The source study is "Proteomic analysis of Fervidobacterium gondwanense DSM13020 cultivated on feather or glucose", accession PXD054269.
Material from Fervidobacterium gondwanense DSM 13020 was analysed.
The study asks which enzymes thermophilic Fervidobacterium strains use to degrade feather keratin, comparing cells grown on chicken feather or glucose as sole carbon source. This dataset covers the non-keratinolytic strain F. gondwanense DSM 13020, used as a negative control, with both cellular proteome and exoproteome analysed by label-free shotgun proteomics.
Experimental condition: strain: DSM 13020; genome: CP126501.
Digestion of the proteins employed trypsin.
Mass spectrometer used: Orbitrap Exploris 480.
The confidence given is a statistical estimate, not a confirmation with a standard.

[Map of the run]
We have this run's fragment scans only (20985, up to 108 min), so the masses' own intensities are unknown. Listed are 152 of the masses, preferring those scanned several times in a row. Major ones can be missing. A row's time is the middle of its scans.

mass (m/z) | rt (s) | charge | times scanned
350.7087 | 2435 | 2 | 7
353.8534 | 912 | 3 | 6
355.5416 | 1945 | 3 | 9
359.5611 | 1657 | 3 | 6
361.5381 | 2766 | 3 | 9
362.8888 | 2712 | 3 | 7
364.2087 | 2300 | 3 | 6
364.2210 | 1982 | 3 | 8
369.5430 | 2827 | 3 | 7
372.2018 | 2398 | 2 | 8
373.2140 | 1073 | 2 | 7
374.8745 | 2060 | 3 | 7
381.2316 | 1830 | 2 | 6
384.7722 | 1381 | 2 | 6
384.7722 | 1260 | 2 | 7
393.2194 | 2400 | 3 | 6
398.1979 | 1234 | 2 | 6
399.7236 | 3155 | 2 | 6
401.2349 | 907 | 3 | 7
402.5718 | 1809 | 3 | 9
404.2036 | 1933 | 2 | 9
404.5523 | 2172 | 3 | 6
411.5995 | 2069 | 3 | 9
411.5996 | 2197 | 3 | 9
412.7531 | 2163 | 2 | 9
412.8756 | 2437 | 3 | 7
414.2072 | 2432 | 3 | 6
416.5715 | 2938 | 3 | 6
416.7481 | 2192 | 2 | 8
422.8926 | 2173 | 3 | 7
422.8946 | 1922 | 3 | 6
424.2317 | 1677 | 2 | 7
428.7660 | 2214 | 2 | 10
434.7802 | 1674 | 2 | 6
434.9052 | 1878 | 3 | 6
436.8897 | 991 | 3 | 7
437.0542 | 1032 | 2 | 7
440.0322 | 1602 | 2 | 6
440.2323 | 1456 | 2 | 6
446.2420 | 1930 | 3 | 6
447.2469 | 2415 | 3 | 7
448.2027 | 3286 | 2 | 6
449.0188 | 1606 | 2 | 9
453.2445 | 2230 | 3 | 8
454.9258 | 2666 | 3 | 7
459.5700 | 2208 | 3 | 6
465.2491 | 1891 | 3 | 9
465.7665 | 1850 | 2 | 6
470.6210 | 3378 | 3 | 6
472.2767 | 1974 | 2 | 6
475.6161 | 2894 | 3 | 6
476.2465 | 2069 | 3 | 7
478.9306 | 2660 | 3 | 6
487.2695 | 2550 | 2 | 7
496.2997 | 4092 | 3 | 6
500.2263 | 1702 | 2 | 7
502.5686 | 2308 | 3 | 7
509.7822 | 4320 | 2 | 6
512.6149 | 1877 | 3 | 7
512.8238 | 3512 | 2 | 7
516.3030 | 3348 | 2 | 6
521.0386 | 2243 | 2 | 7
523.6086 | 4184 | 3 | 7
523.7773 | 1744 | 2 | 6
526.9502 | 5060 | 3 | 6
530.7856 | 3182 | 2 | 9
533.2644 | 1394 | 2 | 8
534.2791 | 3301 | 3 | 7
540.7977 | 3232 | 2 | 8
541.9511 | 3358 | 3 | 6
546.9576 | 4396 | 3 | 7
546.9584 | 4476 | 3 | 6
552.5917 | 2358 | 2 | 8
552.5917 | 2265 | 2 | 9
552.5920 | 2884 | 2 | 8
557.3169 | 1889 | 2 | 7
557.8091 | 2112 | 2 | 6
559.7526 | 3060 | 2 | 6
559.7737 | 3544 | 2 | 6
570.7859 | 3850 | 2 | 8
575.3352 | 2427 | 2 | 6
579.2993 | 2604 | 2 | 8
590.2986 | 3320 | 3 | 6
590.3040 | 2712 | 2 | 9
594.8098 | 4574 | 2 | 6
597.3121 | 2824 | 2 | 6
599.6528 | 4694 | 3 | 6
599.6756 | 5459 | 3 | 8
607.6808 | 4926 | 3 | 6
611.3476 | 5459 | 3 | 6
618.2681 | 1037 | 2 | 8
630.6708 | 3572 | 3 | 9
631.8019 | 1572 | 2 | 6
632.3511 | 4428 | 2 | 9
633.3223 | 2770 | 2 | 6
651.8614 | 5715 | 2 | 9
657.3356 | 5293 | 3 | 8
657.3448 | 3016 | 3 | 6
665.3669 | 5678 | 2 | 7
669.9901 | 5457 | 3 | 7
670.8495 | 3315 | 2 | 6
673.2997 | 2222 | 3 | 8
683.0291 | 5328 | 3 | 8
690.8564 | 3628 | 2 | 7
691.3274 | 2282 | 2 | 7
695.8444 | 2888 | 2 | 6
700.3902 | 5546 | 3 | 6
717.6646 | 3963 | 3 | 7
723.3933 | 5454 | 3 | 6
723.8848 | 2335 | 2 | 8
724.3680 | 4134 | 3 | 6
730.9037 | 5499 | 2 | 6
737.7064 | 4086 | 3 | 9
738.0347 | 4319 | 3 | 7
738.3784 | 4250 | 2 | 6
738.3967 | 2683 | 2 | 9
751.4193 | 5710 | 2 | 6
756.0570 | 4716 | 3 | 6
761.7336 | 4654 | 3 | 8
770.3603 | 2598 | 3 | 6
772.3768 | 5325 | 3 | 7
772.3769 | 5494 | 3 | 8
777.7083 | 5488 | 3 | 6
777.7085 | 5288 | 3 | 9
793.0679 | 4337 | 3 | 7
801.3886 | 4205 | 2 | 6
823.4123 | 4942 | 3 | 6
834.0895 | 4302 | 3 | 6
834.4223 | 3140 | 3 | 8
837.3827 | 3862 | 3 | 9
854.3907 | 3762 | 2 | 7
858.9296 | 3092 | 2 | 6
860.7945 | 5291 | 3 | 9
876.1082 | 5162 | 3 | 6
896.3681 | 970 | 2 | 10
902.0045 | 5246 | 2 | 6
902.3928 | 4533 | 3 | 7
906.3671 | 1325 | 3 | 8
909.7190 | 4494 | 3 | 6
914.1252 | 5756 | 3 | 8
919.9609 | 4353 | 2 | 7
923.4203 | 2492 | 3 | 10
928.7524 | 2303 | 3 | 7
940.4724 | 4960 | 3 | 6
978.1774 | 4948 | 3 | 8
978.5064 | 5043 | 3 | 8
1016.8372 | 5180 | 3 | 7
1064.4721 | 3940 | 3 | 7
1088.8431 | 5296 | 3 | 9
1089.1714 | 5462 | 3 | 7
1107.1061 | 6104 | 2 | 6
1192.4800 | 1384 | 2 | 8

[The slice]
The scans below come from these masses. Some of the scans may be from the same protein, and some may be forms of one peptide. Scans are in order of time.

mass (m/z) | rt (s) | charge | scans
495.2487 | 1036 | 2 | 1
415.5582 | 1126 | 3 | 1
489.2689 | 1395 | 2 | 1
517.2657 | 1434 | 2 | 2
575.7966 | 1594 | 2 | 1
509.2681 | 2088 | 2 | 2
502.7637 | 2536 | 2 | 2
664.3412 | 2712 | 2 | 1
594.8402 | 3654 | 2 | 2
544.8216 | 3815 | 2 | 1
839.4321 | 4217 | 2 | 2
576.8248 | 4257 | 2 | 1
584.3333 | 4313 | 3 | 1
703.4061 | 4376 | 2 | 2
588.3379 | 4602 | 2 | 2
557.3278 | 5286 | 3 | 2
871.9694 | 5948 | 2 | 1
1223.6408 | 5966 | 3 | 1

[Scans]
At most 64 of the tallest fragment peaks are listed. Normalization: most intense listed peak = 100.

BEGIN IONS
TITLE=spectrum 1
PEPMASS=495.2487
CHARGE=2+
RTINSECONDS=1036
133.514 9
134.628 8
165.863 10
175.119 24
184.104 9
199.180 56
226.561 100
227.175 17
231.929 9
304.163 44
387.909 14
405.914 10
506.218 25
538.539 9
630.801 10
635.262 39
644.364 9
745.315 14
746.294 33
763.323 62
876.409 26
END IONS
Peak identities:
  175.119 y1+
  199.180 a2+
  227.175 b2+
  304.163 y2+
  506.218 y4+
  635.262 y5+
  745.315 y6-H2O+
  746.294 y6-NH3+
  763.323 y6+
  876.409 y7+
Best match: ILQESDER - very high, 99%
Source protein: 8-amino-7-ketopelargonate synthase (SAMN02745226_01147, A0A1M7SQR0)

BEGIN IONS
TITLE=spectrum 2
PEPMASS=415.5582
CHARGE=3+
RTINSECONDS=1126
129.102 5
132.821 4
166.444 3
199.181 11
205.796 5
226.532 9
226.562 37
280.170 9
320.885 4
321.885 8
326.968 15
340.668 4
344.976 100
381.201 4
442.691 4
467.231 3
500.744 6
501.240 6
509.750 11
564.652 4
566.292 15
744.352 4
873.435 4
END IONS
Peak identities:
  199.181 a2+
  280.170 y4++
  381.201 y6++
  500.744 y8-H2O++
  501.240 y8-NH3++
  509.750 y8++
  566.292 y9++
  744.352 y6-NH3+
Best match: ILQESDERVR - high, 90%
Source protein: 8-amino-7-ketopelargonate synthase (SAMN02745226_01147, A0A1M7SQR0)

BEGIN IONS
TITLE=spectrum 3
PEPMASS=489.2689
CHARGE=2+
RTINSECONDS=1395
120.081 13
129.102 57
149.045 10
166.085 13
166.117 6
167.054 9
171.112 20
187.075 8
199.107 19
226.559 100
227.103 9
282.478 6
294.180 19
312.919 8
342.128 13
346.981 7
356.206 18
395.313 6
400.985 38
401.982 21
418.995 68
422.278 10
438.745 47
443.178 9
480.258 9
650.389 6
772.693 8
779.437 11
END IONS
Peak identities:
  120.081 immonium F
  166.085 y1+
  171.112 a2+
  199.107 b2+
  294.180 y2+
  342.128 PED internal
  422.278 y3+
  438.745 y7++
  443.178 b4+
  480.258 parent-H2O++
  650.389 y5+
  779.437 y6+
Best match: TPEDIKKF - very high, 99%
Source protein: Nucleotide-binding protein (SAMN02745226_00304, A0A1M7RXR4)

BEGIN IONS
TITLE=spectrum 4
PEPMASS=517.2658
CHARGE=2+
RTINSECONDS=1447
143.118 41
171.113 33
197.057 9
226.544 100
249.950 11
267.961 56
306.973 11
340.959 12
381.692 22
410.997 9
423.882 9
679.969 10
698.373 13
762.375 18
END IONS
Peak identities:
  143.118 a2+
  171.113 b2+
  381.692 y6++
  698.373 y6-CH4SO+
  762.375 y6+
Best match: AVTPEM(+15.99)IEK - high, 90%
Source protein: L-aspartate aminotransferase apoenzyme (SAMN02745226_00814, A0A1M7SE38)

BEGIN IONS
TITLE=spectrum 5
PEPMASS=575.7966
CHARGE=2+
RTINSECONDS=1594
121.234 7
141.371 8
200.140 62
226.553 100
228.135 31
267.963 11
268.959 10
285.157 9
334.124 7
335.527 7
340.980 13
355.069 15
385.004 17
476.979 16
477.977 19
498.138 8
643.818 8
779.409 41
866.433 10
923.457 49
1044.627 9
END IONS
Peak identities:
  200.140 a2+
  228.135 b2+
  285.157 b3+
  779.409 y7+
  866.433 y8+
  923.457 y9+
Best match: NLGSPTYTAAR - high, 90%
Source protein: Multiple sugar transport system substrate-binding protein (SAMN02745226_01119, A0A1M7SPV2)

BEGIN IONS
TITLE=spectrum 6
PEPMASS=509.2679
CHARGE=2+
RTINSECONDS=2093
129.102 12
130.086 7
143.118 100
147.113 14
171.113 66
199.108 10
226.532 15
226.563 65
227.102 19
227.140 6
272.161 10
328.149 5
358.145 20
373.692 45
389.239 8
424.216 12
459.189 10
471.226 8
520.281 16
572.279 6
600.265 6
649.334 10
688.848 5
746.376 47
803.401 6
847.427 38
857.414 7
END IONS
Relative to scan 4, the neutral mass is about 16.00 Da lighter. Shared peaks include scan 4's b2+. Moved by the same mass, divided by the ion's charge: scan 4's y6+ to 746.376, y6++ to 373.692.
Peak identities:
  129.102 y1-H2O+
  130.086 y1-NH3+
  143.118 a2+
  147.113 y1+
  171.113 b2+
  199.108 TP internal
  227.102 PE internal
  272.161 b3+
  328.149 TPE internal
  358.145 PEM internal
  373.692 y6++
  389.239 y3+
  424.216 y7++
  459.189 TPEM internal
  471.226 PEMI internal
  520.281 y4+
  746.376 y6+
  847.427 y7+
Best match: AVTPEMIEK - very high, 99%
Source protein: L-aspartate aminotransferase apoenzyme (SAMN02745226_00814, A0A1M7SE38)

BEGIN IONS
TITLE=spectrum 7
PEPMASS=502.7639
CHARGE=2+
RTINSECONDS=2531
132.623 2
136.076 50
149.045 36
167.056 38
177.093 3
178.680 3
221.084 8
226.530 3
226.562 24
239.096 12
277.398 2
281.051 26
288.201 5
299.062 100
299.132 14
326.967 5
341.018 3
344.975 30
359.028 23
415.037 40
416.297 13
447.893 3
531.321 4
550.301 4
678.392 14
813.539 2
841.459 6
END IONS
Peak identities:
  136.076 immonium Y
  416.297 y3+
  531.321 y4+
  678.392 y5+
  841.459 y6+
Best match: YYFDLRK - very high, 98%
Source protein: L-aspartate aminotransferase apoenzyme (SAMN02745226_00814, A0A1M7SE38)

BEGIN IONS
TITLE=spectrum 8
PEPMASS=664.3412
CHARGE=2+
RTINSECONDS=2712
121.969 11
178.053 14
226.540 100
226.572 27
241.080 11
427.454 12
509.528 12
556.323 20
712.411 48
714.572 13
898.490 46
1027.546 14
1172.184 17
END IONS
Peak identities:
  556.323 y6+
  712.411 y8+
  898.490 y9+
  1027.546 y10+
Best match: ATQEWGVGPGAVR - high, 90%
Source protein: 8-amino-7-ketopelargonate synthase (SAMN02745226_01147, A0A1M7SQR0)

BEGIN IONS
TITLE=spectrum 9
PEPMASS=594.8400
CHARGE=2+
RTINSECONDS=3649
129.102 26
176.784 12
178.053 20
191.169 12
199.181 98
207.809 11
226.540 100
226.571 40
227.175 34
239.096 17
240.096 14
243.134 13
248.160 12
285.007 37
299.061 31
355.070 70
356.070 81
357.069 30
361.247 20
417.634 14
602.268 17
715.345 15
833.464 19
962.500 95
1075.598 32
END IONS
Peak identities:
  129.102 y1-H2O+
  199.181 a2+
  227.175 b2+
  248.160 y2+
  361.247 y3+
  833.464 y7+
  962.500 y8+
  1075.598 y9+
Best match: ILEETLELTK - very high, 99%
Source protein: L-aspartate aminotransferase apoenzyme (SAMN02745226_00814, A0A1M7SE38)

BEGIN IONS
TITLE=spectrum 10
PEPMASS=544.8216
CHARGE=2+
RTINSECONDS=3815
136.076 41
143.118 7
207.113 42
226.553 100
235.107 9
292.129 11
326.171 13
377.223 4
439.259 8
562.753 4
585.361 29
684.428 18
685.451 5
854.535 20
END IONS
Peak identities:
  136.076 immonium Y
  207.113 a2+
  235.107 b2+
  292.129 b3+
  326.171 PVE internal
  585.361 y5+
  684.428 y6+
  854.535 y8+
Best match: AYGIVPVEIK - high, 90%
Source protein: L-aspartate aminotransferase apoenzyme (SAMN02745226_00814, A0A1M7SE38)

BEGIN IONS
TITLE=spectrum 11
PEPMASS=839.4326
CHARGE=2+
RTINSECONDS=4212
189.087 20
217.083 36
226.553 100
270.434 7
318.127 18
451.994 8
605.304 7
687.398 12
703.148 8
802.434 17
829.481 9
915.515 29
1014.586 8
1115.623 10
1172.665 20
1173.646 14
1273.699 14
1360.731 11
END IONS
Peak identities:
  189.087 a2+
  217.083 b2+
  318.127 b3+
  687.398 y6+
  802.434 y7+
  915.515 y8+
  1014.586 y9+
  1115.623 y10+
  1172.665 y11+
  1273.699 y12+
  1360.731 y13+
Best match: SETSTGTVIDLENIAK - very high, 99%
Source protein: L-aspartate aminotransferase apoenzyme (SAMN02745226_00814, A0A1M7SE38)

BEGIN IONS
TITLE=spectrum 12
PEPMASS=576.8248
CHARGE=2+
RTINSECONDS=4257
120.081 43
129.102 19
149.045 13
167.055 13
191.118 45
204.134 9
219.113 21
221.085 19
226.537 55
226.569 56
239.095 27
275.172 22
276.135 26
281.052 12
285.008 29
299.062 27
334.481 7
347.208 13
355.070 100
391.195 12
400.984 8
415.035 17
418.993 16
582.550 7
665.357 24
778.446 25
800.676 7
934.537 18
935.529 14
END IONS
Peak identities:
  120.081 immonium F
  129.102 y1-H2O+
  191.118 a2+
  204.134 y2+
  219.113 b2+
  275.172 y3+
  276.135 b3+
  391.195 LGGY internal
  665.357 y7+
  778.446 y8+
  934.537 y10+
Best match: AFGVLGGYIAGK - very high, 99%
Source protein: 8-amino-7-ketopelargonate synthase (SAMN02745226_01147, A0A1M7SQR0)

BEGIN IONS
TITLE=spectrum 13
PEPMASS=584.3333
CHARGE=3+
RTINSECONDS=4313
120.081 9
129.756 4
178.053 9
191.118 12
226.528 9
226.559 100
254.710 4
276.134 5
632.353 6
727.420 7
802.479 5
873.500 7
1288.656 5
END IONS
Compared with scan 12, this peptide measures about 598.34 Da heavier. The peaks in common include that scan's b3+. Moved by the same mass: that scan's y2+ to 802.479 (y7+ here), y3+ to 873.500 (y8+ here).
Peak identities:
  120.081 immonium F
  191.118 a2+
  276.134 b3+
  632.353 b13++
  802.479 y7+
  873.500 y8+
Best match: AFGVLGGYIAGKETLVR - high, 90%
Source protein: 8-amino-7-ketopelargonate synthase (SAMN02745226_01147, A0A1M7SQR0)

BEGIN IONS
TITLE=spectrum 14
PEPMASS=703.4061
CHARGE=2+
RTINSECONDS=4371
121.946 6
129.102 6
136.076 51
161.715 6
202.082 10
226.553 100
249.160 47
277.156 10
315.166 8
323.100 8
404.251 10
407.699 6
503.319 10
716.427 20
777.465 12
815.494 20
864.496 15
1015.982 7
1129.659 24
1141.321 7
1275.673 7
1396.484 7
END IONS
Peak identities:
  129.102 y1-H2O+
  136.076 immonium Y
  202.082 SN internal
  249.160 a2+
  277.156 b2+
  315.166 LSN internal
  404.251 y4+
  503.319 y5+
  716.427 y7+
  815.494 y8+
  1129.659 y11+
Best match: YLSNLVNVVGTVK - high, 90%
Source protein: Nucleotide-binding protein (SAMN02745226_00304, A0A1M7RXR4)

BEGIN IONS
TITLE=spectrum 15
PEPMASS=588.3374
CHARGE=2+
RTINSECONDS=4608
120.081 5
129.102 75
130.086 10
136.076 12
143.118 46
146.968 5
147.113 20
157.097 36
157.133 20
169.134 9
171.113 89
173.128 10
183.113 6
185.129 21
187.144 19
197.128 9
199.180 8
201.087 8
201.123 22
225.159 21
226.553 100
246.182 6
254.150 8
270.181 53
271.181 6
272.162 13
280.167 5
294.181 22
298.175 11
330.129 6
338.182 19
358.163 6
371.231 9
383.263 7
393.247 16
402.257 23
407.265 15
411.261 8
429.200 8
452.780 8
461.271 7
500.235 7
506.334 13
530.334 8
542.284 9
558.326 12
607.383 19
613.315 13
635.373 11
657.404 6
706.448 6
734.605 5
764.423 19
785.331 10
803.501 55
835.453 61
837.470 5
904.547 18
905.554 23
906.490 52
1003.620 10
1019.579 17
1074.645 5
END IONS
Peak identities:
  120.081 immonium F
  129.102 a2+
  130.086 y1-NH3+
  147.113 y1+
  157.097 b2+
  270.181 b3+
  294.181 y2+
  330.129 AEE internal
  358.163 EEV internal
  407.265 y3+
  429.200 AEEV internal
  506.334 y4+
  635.373 y5+
  764.423 y6+
  835.453 y7+
  906.490 y8+
  1019.579 y9+
Best match: GVLAAEEVLFK - very high, 99%
Source protein: L-aspartate aminotransferase apoenzyme (SAMN02745226_00814, A0A1M7SE38)
Probable second peptide in the scan: VAVTPVTLFVK, 2+, precursor 587.37. Ions: b2+ 171.113, y2+ 246.182, b4+ 371.231, y3+ 393.247, y5+ 607.383, y6+ 706.448, y7+ 803.501, y8+ 904.547, y9+ 1003.620

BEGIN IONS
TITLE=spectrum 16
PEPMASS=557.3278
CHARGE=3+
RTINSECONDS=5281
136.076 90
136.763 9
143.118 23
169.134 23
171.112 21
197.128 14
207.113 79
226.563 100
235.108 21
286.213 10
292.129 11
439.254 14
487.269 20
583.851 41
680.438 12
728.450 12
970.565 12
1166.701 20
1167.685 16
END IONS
Relative to scan 10, the neutral mass is about 581.33 Da heavier. Shared peaks include scan 10's b2+ and b3+. Shifted by that mass: that scan's y5+ to 1166.701 (y10+ here).
Peak identities:
  136.076 immonium Y
  143.118 GI-CO internal
  169.134 VP-CO internal
  171.112 GI internal
  197.128 VP internal
  207.113 a2+
  235.108 b2+
  292.129 b3+
  439.254 PVEI internal
  487.269 y4+
  583.851 y10++
  680.438 PVEIKL internal
  728.450 y6+
  970.565 y8+
  1166.701 y10+
Best match: AYGIVPVEIKLPWGK - high, 90%
Source protein: L-aspartate aminotransferase apoenzyme (SAMN02745226_00814, A0A1M7SE38)

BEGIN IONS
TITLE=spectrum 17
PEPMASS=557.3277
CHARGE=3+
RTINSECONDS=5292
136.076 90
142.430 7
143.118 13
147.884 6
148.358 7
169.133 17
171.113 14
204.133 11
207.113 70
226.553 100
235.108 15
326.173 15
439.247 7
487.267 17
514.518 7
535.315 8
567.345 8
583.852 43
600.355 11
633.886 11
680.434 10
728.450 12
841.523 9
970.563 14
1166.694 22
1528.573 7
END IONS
Same precursor as scan 16 and at about the same time. Recurring here: that scan's b2+, y4+, y6+, y8+, y10+ and y10++.
Peak identities:
  136.076 immonium Y
  143.118 GI-CO internal
  171.113 GI internal
  204.133 y2+
  207.113 a2+
  235.108 b2+
  326.173 PVE internal
  487.267 y4+
  535.315 y9++
  583.852 y10++
  600.355 y5+
  680.434 PVEIKL internal
  728.450 y6+
  841.523 y7+
  970.563 y8+
  1166.694 y10+
Best match: AYGIVPVEIKLPWGK - very high, 99%
Source protein: L-aspartate aminotransferase apoenzyme (SAMN02745226_00814, A0A1M7SE38)

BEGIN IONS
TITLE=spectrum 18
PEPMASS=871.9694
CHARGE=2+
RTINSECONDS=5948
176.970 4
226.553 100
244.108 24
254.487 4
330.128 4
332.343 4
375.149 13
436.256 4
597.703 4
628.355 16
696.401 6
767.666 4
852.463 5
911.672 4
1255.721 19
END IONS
Peak identities:
  244.108 b2+
  375.149 b3+
  436.256 PPGLA internal
  628.355 y12++
  1255.721 y12+
Best match: GWMLPPGLAFIAINDK - low, 60%
Source protein: L-aspartate aminotransferase apoenzyme (SAMN02745226_00814, A0A1M7SE38), if the peptide is right

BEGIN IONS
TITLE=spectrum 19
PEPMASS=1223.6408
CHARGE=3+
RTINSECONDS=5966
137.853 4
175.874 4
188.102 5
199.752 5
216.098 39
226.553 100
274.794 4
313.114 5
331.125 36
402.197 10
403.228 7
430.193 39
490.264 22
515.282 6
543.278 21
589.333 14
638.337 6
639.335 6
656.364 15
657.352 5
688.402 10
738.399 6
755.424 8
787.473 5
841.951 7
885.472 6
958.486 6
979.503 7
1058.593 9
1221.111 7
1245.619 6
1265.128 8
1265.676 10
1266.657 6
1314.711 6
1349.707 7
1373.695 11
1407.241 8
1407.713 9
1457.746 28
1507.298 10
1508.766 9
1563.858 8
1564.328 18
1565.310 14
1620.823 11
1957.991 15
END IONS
Peak identities:
  188.102 a2+
  216.098 b2+
  313.114 b3-H2O+
  331.125 b3+
  402.197 a4+
  403.228 y4+
  430.193 b4+
  490.264 y5+
  515.282 a5+
  543.278 b5+
  589.333 y6+
  639.335 b6-NH3+
  656.364 b6+
  688.402 y7+
  738.399 b7-NH3+
  755.424 b7+
  787.473 y8+
  885.472 y9-NH3+
  979.503 y18++
  1058.593 y11+
  1349.707 y26++
  1373.695 y13+
  1407.241 y27++
  1457.746 y28++
  1507.298 y29++
  1957.991 y18+
Best match: NTDVILVTDAVSGLLAEPLKMDEWGVDVVVSGAQK - high, 90%
Source protein: L-aspartate aminotransferase apoenzyme (SAMN02745226_00814, A0A1M7SE38)

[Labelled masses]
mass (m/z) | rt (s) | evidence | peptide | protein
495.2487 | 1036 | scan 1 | ILQESDER | 8-amino-7-ketopelargonate synthase (A0A1M7SQR0)
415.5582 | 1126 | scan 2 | ILQESDERVR | 8-amino-7-ketopelargonate synthase (A0A1M7SQR0)
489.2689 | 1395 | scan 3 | TPEDIKKF | Nucleotide-binding protein (A0A1M7RXR4)
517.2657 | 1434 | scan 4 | AVTPEM(+15.99)IEK | L-aspartate aminotransferase apoenzyme (A0A1M7SE38)
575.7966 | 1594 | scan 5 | NLGSPTYTAAR | Multiple sugar transport system substrate-binding protein (A0A1M7SPV2)
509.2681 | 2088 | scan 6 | AVTPEMIEK | L-aspartate aminotransferase apoenzyme (A0A1M7SE38)
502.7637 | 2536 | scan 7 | YYFDLRK | L-aspartate aminotransferase apoenzyme (A0A1M7SE38)
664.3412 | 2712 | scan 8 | ATQEWGVGPGAVR | 8-amino-7-ketopelargonate synthase (A0A1M7SQR0)
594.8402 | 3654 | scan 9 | ILEETLELTK | L-aspartate aminotransferase apoenzyme (A0A1M7SE38)
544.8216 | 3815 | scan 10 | AYGIVPVEIK | L-aspartate aminotransferase apoenzyme (A0A1M7SE38)
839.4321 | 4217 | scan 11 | SETSTGTVIDLENIAK | L-aspartate aminotransferase apoenzyme (A0A1M7SE38)
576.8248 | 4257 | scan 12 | AFGVLGGYIAGK | 8-amino-7-ketopelargonate synthase (A0A1M7SQR0)
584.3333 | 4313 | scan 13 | AFGVLGGYIAGKETLVR | 8-amino-7-ketopelargonate synthase (A0A1M7SQR0)
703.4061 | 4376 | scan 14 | YLSNLVNVVGTVK | Nucleotide-binding protein (A0A1M7RXR4)
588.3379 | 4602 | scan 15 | GVLAAEEVLFK | L-aspartate aminotransferase apoenzyme (A0A1M7SE38)
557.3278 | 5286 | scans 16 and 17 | AYGIVPVEIKLPWGK | L-aspartate aminotransferase apoenzyme (A0A1M7SE38)
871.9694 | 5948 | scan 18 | GWMLPPGLAFIAINDK (uncertain) | L-aspartate aminotransferase apoenzyme (A0A1M7SE38), if the peptide is right
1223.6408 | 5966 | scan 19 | NTDVILVTDAVSGLLAEPLKMDEWGVDVVVSGAQK | L-aspartate aminotransferase apoenzyme (A0A1M7SE38)

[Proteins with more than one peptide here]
- Scans 1, 2, 8, 12 and 13: 5 peptides of 8-amino-7-ketopelargonate synthase (SAMN02745226_01147, A0A1M7SQR0). These scans cover residues 65-77, 244-260 and 289-298 of its 395 residues.
- Scans 3 and 14: 2 peptides of Nucleotide-binding protein (SAMN02745226_00304, A0A1M7RXR4). These scans cover residues 118-130 and 186-193 of its 193 residues.
- Scans 4, 6, 7, 9, 10, 11, 15, 16, 17 and 19: 8 peptides of L-aspartate aminotransferase apoenzyme (SAMN02745226_00814, A0A1M7SE38). These scans cover residues 38-47, 99-122, 138-153, 157-191, 220-226 and 366-376 of its 380 residues. Scan 18 may belong here too.